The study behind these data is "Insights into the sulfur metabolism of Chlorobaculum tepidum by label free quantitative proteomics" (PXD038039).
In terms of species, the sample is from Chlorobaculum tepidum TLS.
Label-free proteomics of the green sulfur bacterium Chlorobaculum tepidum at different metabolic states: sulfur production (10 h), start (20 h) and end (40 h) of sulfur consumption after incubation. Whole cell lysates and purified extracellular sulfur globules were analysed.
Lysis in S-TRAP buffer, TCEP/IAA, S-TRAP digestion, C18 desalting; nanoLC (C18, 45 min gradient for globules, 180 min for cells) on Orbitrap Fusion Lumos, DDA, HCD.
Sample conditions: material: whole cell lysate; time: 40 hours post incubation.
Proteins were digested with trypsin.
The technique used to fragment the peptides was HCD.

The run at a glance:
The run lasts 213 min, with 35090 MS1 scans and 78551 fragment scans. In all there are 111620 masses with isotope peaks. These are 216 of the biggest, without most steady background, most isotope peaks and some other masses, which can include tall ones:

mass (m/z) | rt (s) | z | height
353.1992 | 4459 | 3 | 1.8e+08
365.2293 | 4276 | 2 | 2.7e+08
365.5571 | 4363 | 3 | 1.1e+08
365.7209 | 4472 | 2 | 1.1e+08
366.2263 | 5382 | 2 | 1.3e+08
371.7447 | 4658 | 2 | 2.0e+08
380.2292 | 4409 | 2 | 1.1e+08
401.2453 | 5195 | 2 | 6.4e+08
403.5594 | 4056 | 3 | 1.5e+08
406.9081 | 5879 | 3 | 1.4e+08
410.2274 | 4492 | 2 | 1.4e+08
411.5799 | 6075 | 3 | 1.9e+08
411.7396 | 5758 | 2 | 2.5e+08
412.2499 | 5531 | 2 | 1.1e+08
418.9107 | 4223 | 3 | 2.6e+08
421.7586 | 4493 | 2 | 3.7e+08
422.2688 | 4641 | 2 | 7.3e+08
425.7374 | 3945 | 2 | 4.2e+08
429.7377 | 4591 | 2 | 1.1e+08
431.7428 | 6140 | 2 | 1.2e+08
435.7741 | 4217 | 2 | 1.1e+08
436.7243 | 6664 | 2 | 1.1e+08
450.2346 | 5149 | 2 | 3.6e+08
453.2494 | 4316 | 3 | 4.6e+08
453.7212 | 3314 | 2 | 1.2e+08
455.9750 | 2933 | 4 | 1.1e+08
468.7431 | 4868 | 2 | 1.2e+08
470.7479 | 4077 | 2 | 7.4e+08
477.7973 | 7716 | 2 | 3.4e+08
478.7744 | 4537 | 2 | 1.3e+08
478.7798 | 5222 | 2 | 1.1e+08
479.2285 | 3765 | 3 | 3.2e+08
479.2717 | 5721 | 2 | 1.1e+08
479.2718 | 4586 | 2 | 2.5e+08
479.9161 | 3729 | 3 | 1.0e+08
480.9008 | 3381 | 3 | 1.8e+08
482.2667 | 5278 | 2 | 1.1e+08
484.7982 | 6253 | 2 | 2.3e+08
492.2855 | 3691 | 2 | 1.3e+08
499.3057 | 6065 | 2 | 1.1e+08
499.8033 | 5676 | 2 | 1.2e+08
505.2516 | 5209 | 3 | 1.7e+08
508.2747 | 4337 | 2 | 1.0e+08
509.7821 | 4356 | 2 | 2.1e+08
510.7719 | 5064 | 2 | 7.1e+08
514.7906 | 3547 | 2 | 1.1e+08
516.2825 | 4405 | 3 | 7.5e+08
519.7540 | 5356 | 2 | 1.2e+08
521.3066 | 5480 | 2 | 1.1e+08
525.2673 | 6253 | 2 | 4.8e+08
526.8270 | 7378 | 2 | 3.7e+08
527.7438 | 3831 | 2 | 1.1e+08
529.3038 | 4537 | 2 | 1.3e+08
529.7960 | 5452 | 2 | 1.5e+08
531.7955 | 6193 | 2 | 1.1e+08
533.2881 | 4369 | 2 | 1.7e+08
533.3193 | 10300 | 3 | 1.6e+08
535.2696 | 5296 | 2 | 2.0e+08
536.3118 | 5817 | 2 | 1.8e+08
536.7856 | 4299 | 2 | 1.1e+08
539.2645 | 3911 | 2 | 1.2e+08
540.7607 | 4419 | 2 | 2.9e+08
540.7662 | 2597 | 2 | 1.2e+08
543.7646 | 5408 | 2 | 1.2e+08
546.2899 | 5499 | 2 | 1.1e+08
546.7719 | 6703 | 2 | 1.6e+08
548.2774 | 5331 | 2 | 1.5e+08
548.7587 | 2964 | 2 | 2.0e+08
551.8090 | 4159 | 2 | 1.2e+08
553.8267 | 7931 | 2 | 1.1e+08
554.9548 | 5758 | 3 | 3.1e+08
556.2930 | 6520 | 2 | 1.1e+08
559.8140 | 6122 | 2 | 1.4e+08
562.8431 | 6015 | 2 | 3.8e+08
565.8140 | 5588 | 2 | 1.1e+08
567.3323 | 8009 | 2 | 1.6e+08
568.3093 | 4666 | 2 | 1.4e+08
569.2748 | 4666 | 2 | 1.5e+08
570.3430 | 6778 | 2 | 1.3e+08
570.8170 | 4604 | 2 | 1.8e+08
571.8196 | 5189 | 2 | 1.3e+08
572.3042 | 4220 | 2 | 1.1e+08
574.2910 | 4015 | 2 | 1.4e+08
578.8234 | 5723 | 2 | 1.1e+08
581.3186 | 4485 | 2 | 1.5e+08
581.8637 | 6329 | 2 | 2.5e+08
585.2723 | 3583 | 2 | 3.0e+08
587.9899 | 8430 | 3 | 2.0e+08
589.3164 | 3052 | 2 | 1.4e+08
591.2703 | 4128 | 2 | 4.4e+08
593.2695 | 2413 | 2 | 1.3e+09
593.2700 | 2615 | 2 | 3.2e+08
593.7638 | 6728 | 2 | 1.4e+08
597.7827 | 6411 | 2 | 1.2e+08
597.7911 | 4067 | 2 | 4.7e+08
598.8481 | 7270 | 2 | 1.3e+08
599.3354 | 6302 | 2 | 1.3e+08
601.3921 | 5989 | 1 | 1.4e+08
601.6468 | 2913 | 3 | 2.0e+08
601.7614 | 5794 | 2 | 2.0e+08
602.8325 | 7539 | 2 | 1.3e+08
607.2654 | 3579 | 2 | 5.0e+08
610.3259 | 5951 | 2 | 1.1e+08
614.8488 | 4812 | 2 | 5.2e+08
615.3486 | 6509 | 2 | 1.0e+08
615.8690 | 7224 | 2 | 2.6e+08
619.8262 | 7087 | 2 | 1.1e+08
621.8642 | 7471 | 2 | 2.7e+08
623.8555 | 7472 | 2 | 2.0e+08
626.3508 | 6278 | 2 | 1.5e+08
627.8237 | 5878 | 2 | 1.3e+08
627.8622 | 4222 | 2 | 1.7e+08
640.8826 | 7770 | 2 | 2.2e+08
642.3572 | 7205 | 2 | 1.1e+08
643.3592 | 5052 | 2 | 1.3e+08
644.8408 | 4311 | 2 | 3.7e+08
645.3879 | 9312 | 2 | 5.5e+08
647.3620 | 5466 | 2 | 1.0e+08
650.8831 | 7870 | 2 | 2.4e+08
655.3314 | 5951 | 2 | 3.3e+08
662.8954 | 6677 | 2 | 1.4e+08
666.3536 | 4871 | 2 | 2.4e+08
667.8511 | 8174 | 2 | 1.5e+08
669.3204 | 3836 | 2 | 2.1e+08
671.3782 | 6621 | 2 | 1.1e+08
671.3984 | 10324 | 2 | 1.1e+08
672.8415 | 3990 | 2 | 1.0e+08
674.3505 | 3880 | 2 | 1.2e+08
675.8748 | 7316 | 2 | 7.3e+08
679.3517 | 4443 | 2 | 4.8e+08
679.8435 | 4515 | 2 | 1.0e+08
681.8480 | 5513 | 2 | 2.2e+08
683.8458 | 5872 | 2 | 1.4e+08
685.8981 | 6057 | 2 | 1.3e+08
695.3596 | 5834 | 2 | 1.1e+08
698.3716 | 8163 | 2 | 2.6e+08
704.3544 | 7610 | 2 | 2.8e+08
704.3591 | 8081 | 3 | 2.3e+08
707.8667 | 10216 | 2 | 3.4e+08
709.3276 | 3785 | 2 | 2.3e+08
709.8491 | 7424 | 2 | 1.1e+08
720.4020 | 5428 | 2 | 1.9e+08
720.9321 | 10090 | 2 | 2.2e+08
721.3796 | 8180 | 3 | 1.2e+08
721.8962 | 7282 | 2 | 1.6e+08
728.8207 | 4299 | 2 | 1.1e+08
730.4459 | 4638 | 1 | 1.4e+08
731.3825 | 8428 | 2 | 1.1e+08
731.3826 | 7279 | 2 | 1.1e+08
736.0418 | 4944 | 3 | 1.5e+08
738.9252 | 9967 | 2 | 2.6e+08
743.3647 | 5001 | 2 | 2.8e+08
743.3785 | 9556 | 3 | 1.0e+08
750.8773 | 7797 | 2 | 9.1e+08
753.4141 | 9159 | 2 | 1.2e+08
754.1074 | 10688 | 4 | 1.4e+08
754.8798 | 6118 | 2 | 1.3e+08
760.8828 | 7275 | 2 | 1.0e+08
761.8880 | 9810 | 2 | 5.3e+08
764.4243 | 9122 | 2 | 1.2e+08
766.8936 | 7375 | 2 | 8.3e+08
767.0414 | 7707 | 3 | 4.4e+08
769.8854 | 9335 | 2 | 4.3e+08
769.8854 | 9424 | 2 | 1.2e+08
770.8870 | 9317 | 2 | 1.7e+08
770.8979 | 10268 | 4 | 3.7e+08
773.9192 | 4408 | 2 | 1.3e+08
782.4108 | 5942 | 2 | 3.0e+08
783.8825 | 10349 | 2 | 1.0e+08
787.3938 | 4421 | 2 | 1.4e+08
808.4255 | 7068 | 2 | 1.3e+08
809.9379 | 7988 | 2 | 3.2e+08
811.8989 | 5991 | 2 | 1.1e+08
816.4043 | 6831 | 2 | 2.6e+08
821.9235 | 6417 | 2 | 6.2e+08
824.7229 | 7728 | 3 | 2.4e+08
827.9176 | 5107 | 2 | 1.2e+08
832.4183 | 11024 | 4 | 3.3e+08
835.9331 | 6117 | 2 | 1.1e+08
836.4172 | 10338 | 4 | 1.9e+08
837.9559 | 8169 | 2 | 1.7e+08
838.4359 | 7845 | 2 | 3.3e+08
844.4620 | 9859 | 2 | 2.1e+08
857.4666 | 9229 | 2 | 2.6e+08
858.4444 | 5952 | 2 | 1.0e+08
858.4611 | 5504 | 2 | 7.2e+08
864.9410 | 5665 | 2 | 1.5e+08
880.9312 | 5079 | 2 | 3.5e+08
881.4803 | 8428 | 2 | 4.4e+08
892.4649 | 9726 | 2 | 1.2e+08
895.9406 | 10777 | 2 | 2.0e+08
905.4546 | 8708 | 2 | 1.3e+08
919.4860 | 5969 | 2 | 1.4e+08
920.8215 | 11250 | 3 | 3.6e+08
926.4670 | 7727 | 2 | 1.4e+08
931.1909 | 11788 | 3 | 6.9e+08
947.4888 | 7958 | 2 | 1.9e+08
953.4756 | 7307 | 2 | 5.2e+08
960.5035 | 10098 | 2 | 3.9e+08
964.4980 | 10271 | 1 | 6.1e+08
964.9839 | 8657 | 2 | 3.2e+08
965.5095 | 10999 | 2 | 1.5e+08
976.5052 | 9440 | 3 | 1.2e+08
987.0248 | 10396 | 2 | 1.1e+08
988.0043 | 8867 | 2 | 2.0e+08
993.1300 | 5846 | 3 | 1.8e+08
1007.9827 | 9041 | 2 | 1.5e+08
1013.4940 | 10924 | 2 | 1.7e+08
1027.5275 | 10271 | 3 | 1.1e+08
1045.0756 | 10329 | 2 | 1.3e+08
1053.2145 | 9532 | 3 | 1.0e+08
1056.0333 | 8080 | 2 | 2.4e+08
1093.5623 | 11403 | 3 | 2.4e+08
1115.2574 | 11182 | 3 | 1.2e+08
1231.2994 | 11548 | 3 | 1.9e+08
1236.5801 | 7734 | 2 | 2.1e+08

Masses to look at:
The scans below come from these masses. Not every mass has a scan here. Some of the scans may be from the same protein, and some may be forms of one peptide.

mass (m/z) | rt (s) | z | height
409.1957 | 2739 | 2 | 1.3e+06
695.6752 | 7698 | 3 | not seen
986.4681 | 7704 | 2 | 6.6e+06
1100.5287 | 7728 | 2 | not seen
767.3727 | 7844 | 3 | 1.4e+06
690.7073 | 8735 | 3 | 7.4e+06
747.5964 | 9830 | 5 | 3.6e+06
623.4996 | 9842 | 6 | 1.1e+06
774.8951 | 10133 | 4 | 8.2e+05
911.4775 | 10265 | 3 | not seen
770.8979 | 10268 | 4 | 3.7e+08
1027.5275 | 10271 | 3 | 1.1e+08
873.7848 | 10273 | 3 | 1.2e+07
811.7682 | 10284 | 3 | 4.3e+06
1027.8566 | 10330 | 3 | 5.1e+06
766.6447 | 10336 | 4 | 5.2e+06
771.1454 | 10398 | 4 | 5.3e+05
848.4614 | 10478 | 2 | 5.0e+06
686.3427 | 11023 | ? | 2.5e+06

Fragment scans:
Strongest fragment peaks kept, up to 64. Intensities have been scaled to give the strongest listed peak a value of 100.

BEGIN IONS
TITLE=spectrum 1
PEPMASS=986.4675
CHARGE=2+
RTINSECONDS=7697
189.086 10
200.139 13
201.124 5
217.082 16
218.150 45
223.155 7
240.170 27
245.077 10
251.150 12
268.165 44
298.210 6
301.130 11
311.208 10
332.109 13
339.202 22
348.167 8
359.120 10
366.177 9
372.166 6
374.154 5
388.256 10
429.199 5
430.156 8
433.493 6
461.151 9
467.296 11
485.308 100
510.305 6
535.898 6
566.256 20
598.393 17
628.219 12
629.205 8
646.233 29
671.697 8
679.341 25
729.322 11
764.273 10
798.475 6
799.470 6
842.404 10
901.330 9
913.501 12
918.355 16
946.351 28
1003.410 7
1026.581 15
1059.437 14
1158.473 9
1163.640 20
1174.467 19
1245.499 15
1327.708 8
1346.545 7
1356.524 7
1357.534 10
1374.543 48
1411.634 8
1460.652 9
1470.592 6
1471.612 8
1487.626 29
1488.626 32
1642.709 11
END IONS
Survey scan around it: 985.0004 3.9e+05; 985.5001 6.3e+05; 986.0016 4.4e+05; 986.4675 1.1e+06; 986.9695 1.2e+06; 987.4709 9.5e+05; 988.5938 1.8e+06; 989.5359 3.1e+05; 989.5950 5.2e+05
Likeliest peptide: SEDENAYHLDAELPGIAK
Confidence in the match: 0.99
From: Heat shock protein, HSP20 family (CT0644, Q8KEP2)
Peak labels: a2 (189.086), y2-H2O (200.139), y2-NH3 (201.124), b2 (217.082), y2 (218.150), internal-HL-CO (223.155), internal-ED (245.077), internal-HL (251.150), internal-LPG (268.165), internal-YH (301.130), b3 (332.109), internal-PGIA (339.202), internal-DEN (359.120), internal-HLD (366.177), internal-AYH (372.166), y4 (388.256), internal-LDAE (429.199), internal-DENA (430.156), b4 (461.151), y5 (485.308), y6 (598.393), b6-H2O (628.219), b6-NH3 (629.205), b6 (646.233), y8 (798.475), y9 (913.501), a8 (918.355), b8 (946.351), y10 (1026.581), b9 (1059.437), y11 (1163.640), b10 (1174.467), b11 (1245.499), a12 (1346.545), b12-H2O (1356.524), b12-H2O isotope (1357.534), b12 (1374.543), b13-NH3 (1470.592), b13 (1487.626), b13 isotope (1488.626)

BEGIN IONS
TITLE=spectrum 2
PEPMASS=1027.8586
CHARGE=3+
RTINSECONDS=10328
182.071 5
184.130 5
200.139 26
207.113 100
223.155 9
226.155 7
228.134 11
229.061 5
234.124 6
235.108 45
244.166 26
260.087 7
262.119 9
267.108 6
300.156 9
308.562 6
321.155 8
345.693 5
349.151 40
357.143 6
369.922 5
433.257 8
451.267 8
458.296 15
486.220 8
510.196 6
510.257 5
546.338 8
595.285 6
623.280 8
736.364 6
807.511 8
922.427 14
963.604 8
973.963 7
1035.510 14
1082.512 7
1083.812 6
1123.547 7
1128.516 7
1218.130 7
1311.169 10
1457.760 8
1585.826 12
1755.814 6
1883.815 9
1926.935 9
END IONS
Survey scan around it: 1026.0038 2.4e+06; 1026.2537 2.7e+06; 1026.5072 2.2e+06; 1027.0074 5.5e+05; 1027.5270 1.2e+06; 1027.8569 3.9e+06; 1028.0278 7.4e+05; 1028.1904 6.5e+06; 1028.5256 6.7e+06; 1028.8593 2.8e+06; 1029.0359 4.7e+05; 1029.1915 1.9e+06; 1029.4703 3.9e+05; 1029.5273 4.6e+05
Likeliest peptide: SFNIGEIIDQEHIGATYDN(+0.98)GVLHVTLPK
Confidence in the match: 0.90
From: Heat shock protein, HSP20 family (CT0644, Q8KEP2)
Peak labels: internal-NI-CO (200.139), a2 (207.113), y2-H2O (226.155), internal-NI (228.134), internal-FN-CO (234.124), b2 (235.108), y2 (244.166), internal-FN (262.119), internal-EH (267.108), internal-IGE (300.156), a3 (321.155), b3 (349.151), internal-LHVT (451.267), y4 (458.296), internal-IDQE (486.220), internal-DQEH (510.196), y7 (807.511), y9 (963.604), y13 (1457.760), y15 (1585.826)

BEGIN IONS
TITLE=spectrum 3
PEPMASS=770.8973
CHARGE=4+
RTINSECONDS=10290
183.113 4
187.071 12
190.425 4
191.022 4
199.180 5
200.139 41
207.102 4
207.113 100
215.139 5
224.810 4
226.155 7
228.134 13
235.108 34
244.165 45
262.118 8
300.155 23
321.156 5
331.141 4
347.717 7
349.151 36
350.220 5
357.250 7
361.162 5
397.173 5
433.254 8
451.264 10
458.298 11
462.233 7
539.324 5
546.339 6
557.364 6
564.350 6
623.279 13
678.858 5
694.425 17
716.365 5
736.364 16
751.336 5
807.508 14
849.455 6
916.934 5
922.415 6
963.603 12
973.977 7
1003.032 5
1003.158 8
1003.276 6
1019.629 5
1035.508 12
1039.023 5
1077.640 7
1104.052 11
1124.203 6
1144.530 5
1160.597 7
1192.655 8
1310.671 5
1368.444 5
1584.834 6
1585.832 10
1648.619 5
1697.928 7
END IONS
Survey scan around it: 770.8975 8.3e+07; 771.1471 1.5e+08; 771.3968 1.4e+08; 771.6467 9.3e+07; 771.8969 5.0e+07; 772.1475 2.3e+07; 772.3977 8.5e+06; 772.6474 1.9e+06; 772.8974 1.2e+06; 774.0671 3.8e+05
Relative to scan 2, this peptide measures about 0.99 Da lighter. The peaks in common include scan 2's b2, b3, y2, y4, y7 and y9. Moved by the same mass: scan 2's y15 to 1584.834.
Likeliest peptide: SFNIGEIIDQEHIGATYDNGVLHVTLPK
Confidence in the match: 0.99
From: Heat shock protein, HSP20 family (CT0644, Q8KEP2)
Peak labels: internal-GE (187.071), internal-NI-CO (200.139), a2 (207.113), internal-TL (215.139), y2-H2O (226.155), internal-NI (228.134), b2 (235.108), y2 (244.165), internal-FN (262.118), internal-IGE (300.155), a3 (321.156), b3-H2O (331.141), y6^2+ (347.717), b3 (349.151), internal-VLH (350.220), y3 (357.250), internal-LHVT (451.264), y4 (458.298), b4 (462.233), y10^2+ (539.324), y5 (557.364), y6 (694.425), y20^3+ (736.364), y7 (807.508), y16^2+ (849.455), y9 (963.603), y10 (1077.640), y20^2+ (1104.052), y21^2+ (1160.597), y11 (1192.655), y15 (1584.834), y15 isotope (1585.832), y16 (1697.928)

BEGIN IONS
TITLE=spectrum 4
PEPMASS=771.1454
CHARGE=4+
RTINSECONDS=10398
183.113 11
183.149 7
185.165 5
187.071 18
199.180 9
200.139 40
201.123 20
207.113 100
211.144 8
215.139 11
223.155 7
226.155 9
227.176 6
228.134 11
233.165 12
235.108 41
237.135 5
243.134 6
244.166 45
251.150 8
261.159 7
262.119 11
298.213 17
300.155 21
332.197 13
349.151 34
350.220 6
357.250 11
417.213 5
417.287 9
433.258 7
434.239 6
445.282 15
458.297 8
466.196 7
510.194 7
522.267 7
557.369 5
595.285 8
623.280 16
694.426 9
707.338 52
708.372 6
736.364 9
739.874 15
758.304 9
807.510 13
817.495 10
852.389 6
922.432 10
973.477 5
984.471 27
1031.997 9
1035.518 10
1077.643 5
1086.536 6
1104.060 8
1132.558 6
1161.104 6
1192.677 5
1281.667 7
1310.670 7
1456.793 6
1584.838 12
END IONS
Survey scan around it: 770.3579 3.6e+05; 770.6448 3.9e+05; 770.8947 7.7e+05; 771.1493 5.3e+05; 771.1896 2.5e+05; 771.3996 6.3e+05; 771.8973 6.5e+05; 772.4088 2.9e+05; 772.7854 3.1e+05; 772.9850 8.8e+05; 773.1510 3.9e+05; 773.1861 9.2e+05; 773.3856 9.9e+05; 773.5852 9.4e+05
Likeliest peptide: SFNIGEIIDQEHIGATYDNGVLHVTLPK isolated at M+1
Confidence in the match: 0.75
Also possible: SFNIGEIIDQ(+0.98)EHIGATYDNGVLHVTLPK (0.10)
From: Heat shock protein, HSP20 family (CT0644, Q8KEP2)
Peak labels for the first candidate: internal-VT-H2O (183.113), internal-LP-CO (183.149), internal-GE (187.071), internal-II-CO (199.180), internal-NI-CO (200.139), internal-VT (201.123), a2 (207.113), internal-LP (211.144), internal-TL (215.139), internal-HI-CO (223.155), y2-H2O (226.155), internal-II (227.176), internal-NI (228.134), b2 (235.108), internal-HV (237.135), internal-EI (243.134), y2 (244.166), internal-HI (251.150), internal-FN (262.119), internal-IGE (300.155), b3 (349.151), internal-VLH (350.220), y3 (357.250), y8-NH3^2+ (445.282), y4 (458.297), internal-DQEH (510.194), y5 (557.369), y6 (694.426), b13-H2O^2+ (739.874), y7 (807.510), y10 (1077.643), y20^2+ (1104.060), y11 (1192.677), y23^2+ (1281.667), y13 (1456.793), y15 (1584.838)

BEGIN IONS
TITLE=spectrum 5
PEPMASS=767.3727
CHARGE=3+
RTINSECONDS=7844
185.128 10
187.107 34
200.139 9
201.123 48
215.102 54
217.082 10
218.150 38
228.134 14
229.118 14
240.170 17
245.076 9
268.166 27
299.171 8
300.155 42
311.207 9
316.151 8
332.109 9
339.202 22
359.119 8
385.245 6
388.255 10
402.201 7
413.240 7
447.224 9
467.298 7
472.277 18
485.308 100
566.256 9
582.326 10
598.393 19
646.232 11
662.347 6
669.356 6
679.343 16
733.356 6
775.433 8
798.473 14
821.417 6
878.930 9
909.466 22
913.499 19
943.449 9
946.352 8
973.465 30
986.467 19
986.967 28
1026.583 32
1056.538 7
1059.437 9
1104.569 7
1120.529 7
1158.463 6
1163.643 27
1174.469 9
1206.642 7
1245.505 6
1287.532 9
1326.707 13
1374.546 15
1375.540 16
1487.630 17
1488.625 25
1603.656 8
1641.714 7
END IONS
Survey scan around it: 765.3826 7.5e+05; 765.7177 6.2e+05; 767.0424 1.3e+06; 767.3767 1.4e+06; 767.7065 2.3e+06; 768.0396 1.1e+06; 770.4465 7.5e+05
Against scan 1, the neutral mass is about 328.18 Da heavier. Shared peaks include that scan's y2, y4, y5, y6, y8, y9, y10 and y11.
Likeliest peptide: VDISEDEN(+0.98)AYHLDAELPGIAK
Confidence in the match: 0.90
Also possible: VDISEDENAYHLDAELPGIAK isolated at M+1 (0.05)
From: Heat shock protein, HSP20 family (CT0644, Q8KEP2)
Peak labels for the first candidate: internal-IA (185.128), a2 (187.107), y2-H2O (200.139), y2-NH3 (201.123), b2 (215.102), internal-SE (217.082), y2 (218.150), internal-DI (229.118), internal-ED (245.076), internal-LPG (268.166), internal-LDA (300.155), internal-DIS (316.151), internal-SED (332.109), internal-PGIA (339.202), y4 (388.255), y5 (485.308), y11^2+ (582.326), y6 (598.393), y8 (798.473), y15^2+ (821.417), y16^2+ (878.930), y9 (913.499), y17^2+ (943.449), y18^2+ (986.967), y10 (1026.583), y11 (1163.643), y12 (1326.707)

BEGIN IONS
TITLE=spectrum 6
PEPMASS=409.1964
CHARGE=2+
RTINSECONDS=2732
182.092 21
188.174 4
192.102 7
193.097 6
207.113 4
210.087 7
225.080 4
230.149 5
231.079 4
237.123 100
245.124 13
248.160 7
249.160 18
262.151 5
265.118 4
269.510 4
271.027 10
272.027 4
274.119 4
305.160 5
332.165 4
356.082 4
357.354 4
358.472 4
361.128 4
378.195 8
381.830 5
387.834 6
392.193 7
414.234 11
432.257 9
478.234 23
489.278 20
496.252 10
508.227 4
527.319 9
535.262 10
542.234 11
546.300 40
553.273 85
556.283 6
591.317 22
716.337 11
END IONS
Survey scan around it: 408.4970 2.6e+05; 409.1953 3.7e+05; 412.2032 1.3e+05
Likeliest peptide: TYGSFSR
Confidence in the match: 0.98
From: Heat shock protein, HSP20 family (CT0644, Q8KEP2)
Peak labels: a2 (237.123), y2-NH3 (245.124), y2 (262.151), b2 (265.118), y3-NH3 (392.193), y4 (496.252), y5-H2O (535.262), y5 (553.273), y6 (716.337)

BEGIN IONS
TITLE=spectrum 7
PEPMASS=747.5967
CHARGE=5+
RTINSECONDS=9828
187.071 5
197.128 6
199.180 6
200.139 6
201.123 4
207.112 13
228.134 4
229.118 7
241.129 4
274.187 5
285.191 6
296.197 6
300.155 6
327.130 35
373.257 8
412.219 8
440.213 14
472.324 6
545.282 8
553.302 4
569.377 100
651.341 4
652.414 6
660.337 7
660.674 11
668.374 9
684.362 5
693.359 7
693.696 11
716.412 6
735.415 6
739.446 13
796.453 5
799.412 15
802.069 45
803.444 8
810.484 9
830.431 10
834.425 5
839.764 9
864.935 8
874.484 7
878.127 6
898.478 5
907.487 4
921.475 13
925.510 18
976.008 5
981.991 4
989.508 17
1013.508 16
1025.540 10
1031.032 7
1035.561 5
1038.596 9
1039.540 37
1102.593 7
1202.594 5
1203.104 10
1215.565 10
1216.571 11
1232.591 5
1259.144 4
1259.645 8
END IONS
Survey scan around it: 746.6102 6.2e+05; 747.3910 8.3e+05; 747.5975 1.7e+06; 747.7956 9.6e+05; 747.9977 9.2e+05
Likeliest peptide: SFNIGEIIDQEHIGATYDNGVLHVTLPKTQPAKK
Confidence in the match: 0.60
From: Heat shock protein, HSP20 family (CT0644, Q8KEP2), if the peptide is right
Peak labels: a2 (207.112), b8 (874.484), b9 (989.508)
Further peaks fit a co-eluting peptide: TRPELAMVDSDKGITNLHVPNDIIIDASM(+15.99)PVVVR/5 at m/z 747.20, with y2 (274.187), y3 (373.257), y4 (472.324), y5 (569.377), b6 (668.374), y6 (716.412), b7 (799.412), y7 (803.444), b8 (898.478), b9 (1013.508), y10 (1102.593), b11 (1215.565)

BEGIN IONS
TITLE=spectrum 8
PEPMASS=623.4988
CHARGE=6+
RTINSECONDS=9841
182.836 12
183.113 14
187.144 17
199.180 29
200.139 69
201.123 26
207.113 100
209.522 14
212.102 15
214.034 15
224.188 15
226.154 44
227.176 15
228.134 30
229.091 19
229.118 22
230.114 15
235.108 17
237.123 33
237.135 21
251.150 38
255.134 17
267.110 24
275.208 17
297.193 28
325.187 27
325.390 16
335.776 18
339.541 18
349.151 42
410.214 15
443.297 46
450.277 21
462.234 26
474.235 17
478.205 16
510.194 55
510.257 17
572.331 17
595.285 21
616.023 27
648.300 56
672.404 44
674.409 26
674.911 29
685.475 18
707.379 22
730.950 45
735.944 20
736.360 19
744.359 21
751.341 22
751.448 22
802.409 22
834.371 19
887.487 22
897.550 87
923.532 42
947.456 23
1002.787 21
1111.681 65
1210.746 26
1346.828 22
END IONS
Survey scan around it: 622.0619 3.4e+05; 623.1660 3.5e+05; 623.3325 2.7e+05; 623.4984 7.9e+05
Likeliest peptide: SFNIGEIIDQEHIGATYDNGVLHVTLPKTQPAKK isolated at M+2
Confidence in the match: 0.85
From: Heat shock protein, HSP20 family (CT0644, Q8KEP2)
Peak labels: a2 (207.113), internal-GAT-H2O (212.102), internal-GAT (230.114), b2 (235.108), y2 (275.208), internal-PAK (297.193), b3 (349.151), y4 (443.297), b4 (462.234), internal-DQEH (510.194), y17^3+ (616.023), b6 (648.300), y6 (672.404), y12^2+ (674.409), y12^2+ isotope (674.911), y13^2+ (730.950), b7-NH3 (744.359), y8 (897.550), y17^2+ (923.532), y10 (1111.681), y11 (1210.746)

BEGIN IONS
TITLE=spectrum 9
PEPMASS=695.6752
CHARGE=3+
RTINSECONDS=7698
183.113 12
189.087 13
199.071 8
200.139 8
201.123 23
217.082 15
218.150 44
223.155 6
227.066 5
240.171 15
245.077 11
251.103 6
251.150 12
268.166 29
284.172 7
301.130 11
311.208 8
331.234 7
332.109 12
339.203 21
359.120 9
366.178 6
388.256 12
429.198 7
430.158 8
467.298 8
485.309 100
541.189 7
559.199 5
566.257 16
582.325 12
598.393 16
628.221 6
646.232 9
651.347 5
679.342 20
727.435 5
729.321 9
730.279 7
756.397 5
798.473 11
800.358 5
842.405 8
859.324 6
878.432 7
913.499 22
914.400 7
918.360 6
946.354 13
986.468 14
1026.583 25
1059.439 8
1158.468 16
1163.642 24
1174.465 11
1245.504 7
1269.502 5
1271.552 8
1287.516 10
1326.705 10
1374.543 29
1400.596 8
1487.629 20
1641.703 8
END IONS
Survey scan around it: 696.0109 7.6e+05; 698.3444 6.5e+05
Compared with scan 1, the neutral mass is about 113.08 Da heavier. Shared peaks include that scan's y2, y4, y5, y6, y8, y9, y10 and y11. Shifted by that mass: that scan's b8 to 1059.439 (b9 here), b12 to 1487.629 (b13 here).
Likeliest peptide: ISEDENAYHLDAELPGIAK
Confidence in the match: 0.99
From: Heat shock protein, HSP20 family (CT0644, Q8KEP2)
Peak labels: b2-H2O (183.113), internal-SE-CO (189.087), internal-SE-H2O (199.071), y2-H2O (200.139), b2 (201.123), internal-SE (217.082), y2 (218.150), internal-HL-CO (223.155), internal-ED-H2O (227.066), internal-ED (245.077), internal-HL (251.150), internal-LPG (268.166), internal-YH (301.130), y3 (331.234), internal-SED (332.109), internal-PGIA (339.203), internal-DEN (359.120), internal-HLD (366.178), y4 (388.256), internal-LDAE (429.198), internal-DENA (430.158), y5 (485.309), y11^2+ (582.325), y6 (598.393), y7 (727.435), y14^2+ (756.397), y8 (798.473), y16^2+ (878.432), y9 (913.499), y18^2+ (986.468), y10 (1026.583), b9 (1059.439), y11 (1163.642), y12 (1326.705), b13 (1487.629)

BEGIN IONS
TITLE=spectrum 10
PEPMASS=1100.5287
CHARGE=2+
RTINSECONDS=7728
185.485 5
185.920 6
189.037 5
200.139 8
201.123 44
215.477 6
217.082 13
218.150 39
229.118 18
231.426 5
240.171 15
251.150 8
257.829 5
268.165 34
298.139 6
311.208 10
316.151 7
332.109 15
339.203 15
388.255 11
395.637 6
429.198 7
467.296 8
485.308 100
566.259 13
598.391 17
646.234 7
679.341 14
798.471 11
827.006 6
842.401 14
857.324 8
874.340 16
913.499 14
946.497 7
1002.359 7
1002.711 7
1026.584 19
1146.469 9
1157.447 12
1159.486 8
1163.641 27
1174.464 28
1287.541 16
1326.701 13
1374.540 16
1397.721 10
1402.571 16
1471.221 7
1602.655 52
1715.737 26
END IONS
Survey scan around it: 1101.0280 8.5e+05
Relative to scan 9, the neutral mass is about 115.04 Da heavier. Recurring here: scan 9's y4, y5, y6, y8, y9, y10, y11 and y12. Moved by the same mass: that scan's b9 to 1174.464 (b10 here), b13 to 1602.655 (b14 here).
Likeliest peptide: DISEDENAYHLDAELPGIAK
Confidence in the match: 0.99
From: Heat shock protein, HSP20 family (CT0644, Q8KEP2)
Peak labels: y2-H2O (200.139), a2 (201.123), internal-SE (217.082), y2 (218.150), b2 (229.118), internal-HL (251.150), internal-LPG (268.165), b3-H2O (298.139), b3 (316.151), internal-SED (332.109), internal-PGIA (339.203), y4 (388.255), internal-LDAE (429.198), y5 (485.308), y6 (598.391), y8 (798.471), b8 (874.340), y9 (913.499), y10 (1026.584), a10 (1146.469), b10-NH3 (1157.447), y11 (1163.641), b10 (1174.464), b11 (1287.541), y12 (1326.701), b12 (1402.571), b14 (1602.655), b15 (1715.737)

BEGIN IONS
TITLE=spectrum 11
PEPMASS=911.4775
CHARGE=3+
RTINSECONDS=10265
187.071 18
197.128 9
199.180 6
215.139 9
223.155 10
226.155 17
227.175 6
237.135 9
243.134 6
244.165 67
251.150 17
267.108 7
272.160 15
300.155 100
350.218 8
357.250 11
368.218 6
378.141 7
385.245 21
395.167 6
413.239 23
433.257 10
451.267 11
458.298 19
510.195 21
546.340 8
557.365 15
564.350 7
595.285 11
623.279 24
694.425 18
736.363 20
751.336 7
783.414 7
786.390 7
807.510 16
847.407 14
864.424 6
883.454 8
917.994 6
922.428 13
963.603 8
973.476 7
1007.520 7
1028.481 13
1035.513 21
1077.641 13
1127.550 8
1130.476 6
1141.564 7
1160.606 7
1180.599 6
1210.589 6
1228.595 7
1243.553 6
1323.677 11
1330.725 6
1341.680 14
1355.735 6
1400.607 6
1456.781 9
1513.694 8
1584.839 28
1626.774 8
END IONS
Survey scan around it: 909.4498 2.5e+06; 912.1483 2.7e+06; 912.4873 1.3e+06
Relative to scan 3, the neutral mass is about 348.15 Da lighter. Shared peaks include that scan's y4, y5, y6, y7, y9, y10, y15 and y21^2+.
Likeliest peptide: IGEIIDQEHIGATYDNGVLHVTLPK
Confidence in the match: 0.99
From: Heat shock protein, HSP20 family (CT0644, Q8KEP2)
Peak labels: internal-GE (187.071), internal-TL-H2O (197.128), internal-II-CO (199.180), internal-TL (215.139), internal-HI-CO (223.155), y2-H2O (226.155), internal-II (227.175), internal-HV (237.135), internal-EI (243.134), y2 (244.165), internal-HI (251.150), internal-EH (267.108), a3 (272.160), b3 (300.155), internal-VLH (350.218), y3 (357.250), a4 (385.245), internal-QEH (395.167), b4 (413.239), internal-LHVT (451.267), y4 (458.298), internal-DQEH (510.195), y5 (557.365), y6 (694.425), y7 (807.510), y17^2+ (917.994), y9 (963.603), a9 (1007.520), b9 (1035.513), y10 (1077.641), y21^2+ (1160.606), y12 (1355.735), y13 (1456.781), y15 (1584.839)

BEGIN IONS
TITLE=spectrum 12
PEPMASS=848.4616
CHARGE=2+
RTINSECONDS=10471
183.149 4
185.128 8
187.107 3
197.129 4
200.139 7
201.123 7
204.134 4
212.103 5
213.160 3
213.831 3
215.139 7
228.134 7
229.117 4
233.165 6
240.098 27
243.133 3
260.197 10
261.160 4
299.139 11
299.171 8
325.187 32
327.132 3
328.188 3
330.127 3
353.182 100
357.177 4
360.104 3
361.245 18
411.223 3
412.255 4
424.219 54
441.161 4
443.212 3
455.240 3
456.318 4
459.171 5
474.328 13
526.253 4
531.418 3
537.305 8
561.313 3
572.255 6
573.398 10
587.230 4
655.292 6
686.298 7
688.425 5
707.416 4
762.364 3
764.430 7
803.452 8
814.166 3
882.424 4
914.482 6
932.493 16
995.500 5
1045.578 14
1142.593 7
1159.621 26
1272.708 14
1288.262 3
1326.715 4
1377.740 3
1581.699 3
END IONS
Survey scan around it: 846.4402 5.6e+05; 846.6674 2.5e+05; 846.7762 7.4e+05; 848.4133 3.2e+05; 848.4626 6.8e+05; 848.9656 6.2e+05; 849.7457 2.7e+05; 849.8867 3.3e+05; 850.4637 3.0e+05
Likeliest peptide: (-18.01)-EQIALNIEDDVLTIK
Confidence in the match: 0.75
From: Heat shock protein, HSP20 family (CT0644, Q8KEP2), if the peptide is right
Peak labels: internal-IA (185.128), internal-LT-H2O (197.129), internal-LN-CO (200.139), a2 (212.103), internal-VL (213.160), internal-LT (215.139), internal-LN (228.134), b2 (240.098), internal-IE (243.133), y2 (260.197), internal-ALN (299.171), a3 (325.187), internal-DVL (328.188), internal-DDV (330.127), b3 (353.182), internal-NIE (357.177), internal-EDD (360.104), y3 (361.245), internal-IALN (412.255), b4 (424.219), internal-DDVL (443.212), y4-H2O (456.318), internal-EDDV (459.171), y4 (474.328), b5 (537.305), y5 (573.398), y6 (688.425), b7 (764.430), y7 (803.452), y8-H2O (914.482), y8 (932.493), y9 (1045.578), y10-NH3 (1142.593), y10 (1159.621), y11 (1272.708), y12-NH3 (1326.715)

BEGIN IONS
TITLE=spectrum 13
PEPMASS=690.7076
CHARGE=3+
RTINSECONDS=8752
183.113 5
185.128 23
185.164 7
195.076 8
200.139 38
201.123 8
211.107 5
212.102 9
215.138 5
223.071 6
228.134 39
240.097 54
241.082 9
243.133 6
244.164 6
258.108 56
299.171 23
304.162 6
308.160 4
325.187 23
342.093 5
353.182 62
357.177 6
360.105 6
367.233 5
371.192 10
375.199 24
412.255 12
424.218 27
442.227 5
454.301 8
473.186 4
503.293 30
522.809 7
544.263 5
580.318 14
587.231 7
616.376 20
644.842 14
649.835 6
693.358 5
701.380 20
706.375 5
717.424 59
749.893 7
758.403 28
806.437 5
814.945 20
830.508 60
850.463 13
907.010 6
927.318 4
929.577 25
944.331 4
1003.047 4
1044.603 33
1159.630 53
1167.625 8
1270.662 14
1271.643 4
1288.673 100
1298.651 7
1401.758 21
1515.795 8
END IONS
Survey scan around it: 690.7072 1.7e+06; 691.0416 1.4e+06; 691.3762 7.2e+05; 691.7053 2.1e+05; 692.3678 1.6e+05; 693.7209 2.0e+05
Likeliest peptide: EQIALNIEDDVLTIKAER
Confidence in the match: 0.99
From: Heat shock protein, HSP20 family (CT0644, Q8KEP2)
Peak labels: internal-IA (185.128), internal-KA (200.139), internal-LT (215.138), internal-LN (228.134), b2-H2O (240.097), b2-NH3 (241.082), internal-IE (243.133), b2 (258.108), internal-ALN (299.171), y2 (304.162), internal-EDD-H2O (342.093), b3-H2O (353.182), internal-NIE (357.177), internal-EDD (360.105), b3 (371.192), y3 (375.199), internal-IALN (412.255), b4-H2O (424.218), b4 (442.227), internal-IEDD (473.186), y4 (503.293), y9^2+ (522.809), y10^2+ (580.318), y5 (616.376), y11^2+ (644.842), y12^2+ (701.380), y6 (717.424), y13-NH3^2+ (749.893), y13^2+ (758.403), y14-NH3^2+ (806.437), y14^2+ (814.945), y7 (830.508), y15^2+ (850.463), y16^2+ (907.010), y8 (929.577), y9 (1044.603), y10 (1159.630), y11-H2O (1270.662), y11-NH3 (1271.643), y11 (1288.673), y12 (1401.758), y13 (1515.795)

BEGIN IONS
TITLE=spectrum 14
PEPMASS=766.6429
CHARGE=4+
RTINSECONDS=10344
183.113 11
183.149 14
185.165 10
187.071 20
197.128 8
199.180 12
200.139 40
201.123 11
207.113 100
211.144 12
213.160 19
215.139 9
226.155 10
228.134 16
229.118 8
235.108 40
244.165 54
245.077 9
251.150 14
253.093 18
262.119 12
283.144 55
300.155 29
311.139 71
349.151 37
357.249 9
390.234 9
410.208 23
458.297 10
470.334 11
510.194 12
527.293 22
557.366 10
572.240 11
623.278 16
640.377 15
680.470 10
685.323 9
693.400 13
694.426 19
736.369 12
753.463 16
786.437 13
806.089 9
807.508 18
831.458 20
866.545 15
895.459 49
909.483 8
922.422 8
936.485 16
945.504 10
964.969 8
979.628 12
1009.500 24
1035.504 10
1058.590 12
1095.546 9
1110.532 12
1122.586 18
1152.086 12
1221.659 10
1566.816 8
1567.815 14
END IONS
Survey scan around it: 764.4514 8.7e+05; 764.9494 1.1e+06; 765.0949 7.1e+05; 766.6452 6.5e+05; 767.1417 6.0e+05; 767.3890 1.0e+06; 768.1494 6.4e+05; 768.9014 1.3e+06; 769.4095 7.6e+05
Likeliest peptide: SFNIGEIIDQEHIGATYDN(-17.03)GVLHVTLPK
Confidence in the match: 0.35
From: Heat shock protein, HSP20 family (CT0644, Q8KEP2), if the peptide is right
Peak labels: a2 (207.113), y2-H2O (226.155), b2 (235.108), y2 (244.165), internal-IGE (300.155), b3 (349.151), y3 (357.249), y4 (458.297), internal-DQEH (510.194), y5 (557.366), y6 (694.426), y22^3+ (806.089), y7 (807.508), y17^2+ (909.483), y20^2+ (1095.546), y21^2+ (1152.086), y15 (1567.815)

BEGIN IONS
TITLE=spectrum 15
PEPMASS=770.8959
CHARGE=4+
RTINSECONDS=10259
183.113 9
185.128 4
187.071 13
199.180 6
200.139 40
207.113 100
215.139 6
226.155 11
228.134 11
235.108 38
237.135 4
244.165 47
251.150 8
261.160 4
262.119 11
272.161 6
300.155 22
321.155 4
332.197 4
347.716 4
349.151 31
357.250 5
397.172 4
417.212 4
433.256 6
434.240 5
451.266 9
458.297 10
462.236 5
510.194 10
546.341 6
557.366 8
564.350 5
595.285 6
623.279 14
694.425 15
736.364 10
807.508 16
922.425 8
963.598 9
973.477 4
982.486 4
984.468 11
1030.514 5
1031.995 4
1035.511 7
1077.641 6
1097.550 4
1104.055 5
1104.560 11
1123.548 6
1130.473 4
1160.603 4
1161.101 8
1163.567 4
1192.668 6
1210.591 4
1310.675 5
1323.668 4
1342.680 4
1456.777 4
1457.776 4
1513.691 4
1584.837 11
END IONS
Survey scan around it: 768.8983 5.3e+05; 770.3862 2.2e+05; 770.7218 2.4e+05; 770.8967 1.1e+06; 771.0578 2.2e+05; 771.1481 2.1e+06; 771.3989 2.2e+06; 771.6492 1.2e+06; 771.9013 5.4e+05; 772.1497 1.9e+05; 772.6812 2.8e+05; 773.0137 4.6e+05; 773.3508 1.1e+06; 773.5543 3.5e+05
The same precursor as scan 3. Recurring here: that scan's y6^2+, y7, y9, y10, y11, y15, y20^2+ and y21^2+.
Likeliest peptide: SFNIGEIIDQEHIGATYDNGVLHVTLPK
Confidence in the match: 0.99
From: Heat shock protein, HSP20 family (CT0644, Q8KEP2)
Peak labels: internal-GE (187.071), internal-NI-CO (200.139), a2 (207.113), internal-TL (215.139), y2-H2O (226.155), internal-NI (228.134), b2 (235.108), internal-HV (237.135), y2 (244.165), internal-HI (251.150), internal-FN (262.119), internal-IGE (300.155), a3 (321.155), y6^2+ (347.716), b3 (349.151), y3 (357.250), a4 (434.240), internal-LHVT (451.266), y4 (458.297), b4 (462.236), internal-DQEH (510.194), y5 (557.366), y6 (694.425), y7 (807.508), y9 (963.598), y10 (1077.641), y20^2+ (1104.055), y20^2+ isotope (1104.560), y21^2+ (1160.603), y21^2+ isotope (1161.101), y11 (1192.668), y13 (1456.777), y13 isotope (1457.776), y15 (1584.837)

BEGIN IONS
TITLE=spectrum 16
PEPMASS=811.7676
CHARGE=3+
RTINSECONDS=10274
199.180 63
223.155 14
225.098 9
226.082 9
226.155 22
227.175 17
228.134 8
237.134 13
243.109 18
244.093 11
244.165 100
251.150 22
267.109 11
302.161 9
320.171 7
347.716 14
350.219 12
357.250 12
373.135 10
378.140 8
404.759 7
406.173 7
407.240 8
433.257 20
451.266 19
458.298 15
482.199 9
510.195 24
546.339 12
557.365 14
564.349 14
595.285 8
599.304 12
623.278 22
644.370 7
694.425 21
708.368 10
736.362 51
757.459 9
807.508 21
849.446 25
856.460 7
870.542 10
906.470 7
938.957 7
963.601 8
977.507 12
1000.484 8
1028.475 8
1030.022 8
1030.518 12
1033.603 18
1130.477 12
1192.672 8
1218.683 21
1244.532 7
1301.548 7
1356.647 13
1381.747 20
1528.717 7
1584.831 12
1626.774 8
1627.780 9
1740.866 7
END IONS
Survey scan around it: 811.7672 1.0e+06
Relative to scan 11, this peptide measures about 299.13 Da lighter. The peaks in common include that scan's y2, y3, y4, y5, y6, y7, y9 and y15.
Likeliest peptide: IIDQEHIGATYDNGVLHVTLPK
Confidence in the match: 0.99
From: Heat shock protein, HSP20 family (CT0644, Q8KEP2)
Peak labels: a2 (199.180), internal-HI-CO (223.155), y2-H2O (226.155), b2 (227.175), internal-HV (237.134), internal-DQ (244.093), y2 (244.165), internal-HI (251.150), internal-EH (267.109), y6^2+ (347.716), internal-VLH (350.219), y3 (357.250), internal-DQE (373.135), internal-GVLH (407.240), internal-LHVT (451.266), y4 (458.298), internal-DQEH (510.195), y5 (557.365), b5 (599.304), y6 (694.425), a6 (708.368), b6 (736.362), y7 (807.508), b7 (849.446), b8 (906.470), b17^2+ (938.957), y9 (963.601), b9 (977.507), b19-H2O^2+ (1030.022), b19-H2O^2+ isotope (1030.518), y11 (1192.672), b12 (1356.647), y15 (1584.831), b15 (1626.774), b15 isotope (1627.780)

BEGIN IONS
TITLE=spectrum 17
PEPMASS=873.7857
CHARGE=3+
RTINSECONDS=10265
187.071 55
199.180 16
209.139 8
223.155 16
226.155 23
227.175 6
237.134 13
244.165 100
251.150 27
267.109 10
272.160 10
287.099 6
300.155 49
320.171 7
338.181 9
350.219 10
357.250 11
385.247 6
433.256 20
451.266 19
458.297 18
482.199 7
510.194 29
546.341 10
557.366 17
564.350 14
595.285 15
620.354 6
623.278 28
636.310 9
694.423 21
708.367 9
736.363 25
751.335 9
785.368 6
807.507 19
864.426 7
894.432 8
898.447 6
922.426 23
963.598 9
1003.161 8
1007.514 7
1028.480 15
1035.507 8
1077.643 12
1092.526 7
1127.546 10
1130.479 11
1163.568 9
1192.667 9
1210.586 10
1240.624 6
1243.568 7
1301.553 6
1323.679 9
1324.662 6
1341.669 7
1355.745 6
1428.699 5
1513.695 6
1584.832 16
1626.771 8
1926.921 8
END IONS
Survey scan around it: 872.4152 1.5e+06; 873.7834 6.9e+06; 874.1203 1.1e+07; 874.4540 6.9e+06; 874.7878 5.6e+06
Against scan 11, this peptide measures about 113.08 Da lighter. Recurring here: that scan's y3, y4, y5, y6, y7, y9, y10 and y15. Shifted by that mass: that scan's b4 to 300.155 (b3 here), b9 to 922.426 (b8 here).
Likeliest peptide: GEIIDQEHIGATYDNGVLHVTLPK
Confidence in the match: 0.99
From: Heat shock protein, HSP20 family (CT0644, Q8KEP2)
Peak labels: b2 (187.071), internal-II-CO (199.180), internal-HV-CO (209.139), internal-HI-CO (223.155), y2-H2O (226.155), internal-II (227.175), internal-HV (237.134), y2 (244.165), internal-HI (251.150), internal-EH (267.109), a3 (272.160), internal-DNG (287.099), b3 (300.155), internal-HVT-H2O (320.171), internal-HVT (338.181), internal-VLH (350.219), y3 (357.250), internal-LHVT (451.266), y4 (458.297), internal-DQEH (510.194), y5 (557.366), y6 (694.423), b7 (785.368), y7 (807.507), a8 (894.432), b8 (922.426), y9 (963.598), a9 (1007.514), b9 (1035.507), y10 (1077.643), b10 (1092.526), b11 (1163.568), y11 (1192.667), y15 (1584.832)

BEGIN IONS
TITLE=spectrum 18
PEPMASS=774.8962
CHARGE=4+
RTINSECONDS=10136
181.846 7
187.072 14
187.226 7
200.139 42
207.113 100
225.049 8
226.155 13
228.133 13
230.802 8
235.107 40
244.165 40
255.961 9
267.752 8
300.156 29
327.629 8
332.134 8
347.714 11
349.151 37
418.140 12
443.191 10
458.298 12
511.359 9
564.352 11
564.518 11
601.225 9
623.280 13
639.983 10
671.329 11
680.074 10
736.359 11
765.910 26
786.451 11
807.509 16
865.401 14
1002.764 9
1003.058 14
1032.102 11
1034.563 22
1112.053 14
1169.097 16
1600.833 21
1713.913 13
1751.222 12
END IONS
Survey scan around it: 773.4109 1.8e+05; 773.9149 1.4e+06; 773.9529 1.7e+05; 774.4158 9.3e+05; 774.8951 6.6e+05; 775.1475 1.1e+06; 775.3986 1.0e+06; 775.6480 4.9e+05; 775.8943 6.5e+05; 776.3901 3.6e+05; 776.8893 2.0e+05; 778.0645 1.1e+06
Likeliest peptide: unassigned

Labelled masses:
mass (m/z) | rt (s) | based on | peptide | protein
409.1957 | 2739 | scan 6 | TYGSFSR | Heat shock protein, HSP20 family (Q8KEP2)
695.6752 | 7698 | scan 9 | ISEDENAYHLDAELPGIAK | Heat shock protein, HSP20 family (Q8KEP2)
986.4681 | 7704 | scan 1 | SEDENAYHLDAELPGIAK | Heat shock protein, HSP20 family (Q8KEP2)
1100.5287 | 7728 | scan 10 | DISEDENAYHLDAELPGIAK | Heat shock protein, HSP20 family (Q8KEP2)
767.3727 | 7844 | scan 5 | VDISEDEN(+0.98)AYHLDAELPGIAK | Heat shock protein, HSP20 family (Q8KEP2)
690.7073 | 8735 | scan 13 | EQIALNIEDDVLTIKAER | Heat shock protein, HSP20 family (Q8KEP2)
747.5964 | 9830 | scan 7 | SFNIGEIIDQEHIGATYDNGVLHVTLPKTQPAKK (uncertain) | Heat shock protein, HSP20 family (Q8KEP2), if the peptide is right
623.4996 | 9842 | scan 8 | SFNIGEIIDQEHIGATYDNGVLHVTLPKTQPAKK isolated at M+2 | Heat shock protein, HSP20 family (Q8KEP2)
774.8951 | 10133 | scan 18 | unlabelled | -
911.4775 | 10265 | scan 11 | IGEIIDQEHIGATYDNGVLHVTLPK | Heat shock protein, HSP20 family (Q8KEP2)
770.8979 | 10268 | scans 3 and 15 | SFNIGEIIDQEHIGATYDNGVLHVTLPK | Heat shock protein, HSP20 family (Q8KEP2)
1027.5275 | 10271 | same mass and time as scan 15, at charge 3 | SFNIGEIIDQEHIGATYDNGVLHVTLPK | Heat shock protein, HSP20 family (Q8KEP2)
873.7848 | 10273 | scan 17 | GEIIDQEHIGATYDNGVLHVTLPK | Heat shock protein, HSP20 family (Q8KEP2)
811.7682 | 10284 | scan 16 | IIDQEHIGATYDNGVLHVTLPK | Heat shock protein, HSP20 family (Q8KEP2)
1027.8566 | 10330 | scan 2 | SFNIGEIIDQEHIGATYDN(+0.98)GVLHVTLPK | Heat shock protein, HSP20 family (Q8KEP2)
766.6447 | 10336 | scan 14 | SFNIGEIIDQEHIGATYDN(-17.03)GVLHVTLPK (only a guess) | Heat shock protein, HSP20 family (Q8KEP2), if the peptide is right
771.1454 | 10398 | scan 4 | SFNIGEIIDQEHIGATYDNGVLHVTLPK isolated at M+1 (uncertain) | Heat shock protein, HSP20 family (Q8KEP2)
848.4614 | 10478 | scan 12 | (-18.01)-EQIALNIEDDVLTIK (uncertain) | Heat shock protein, HSP20 family (Q8KEP2), if the peptide is right
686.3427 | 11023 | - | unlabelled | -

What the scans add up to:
- Scans 1, 2, 3, 4, 5, 6, 8, 9, 10, 11, 13, 15, 16 and 17: 11 peptides of Heat shock protein, HSP20 family (CT0644, Q8KEP2). These scans cover residues 30-68 and 85-125 of its 132 residues. Scans 7, 12 and 14 may belong here too.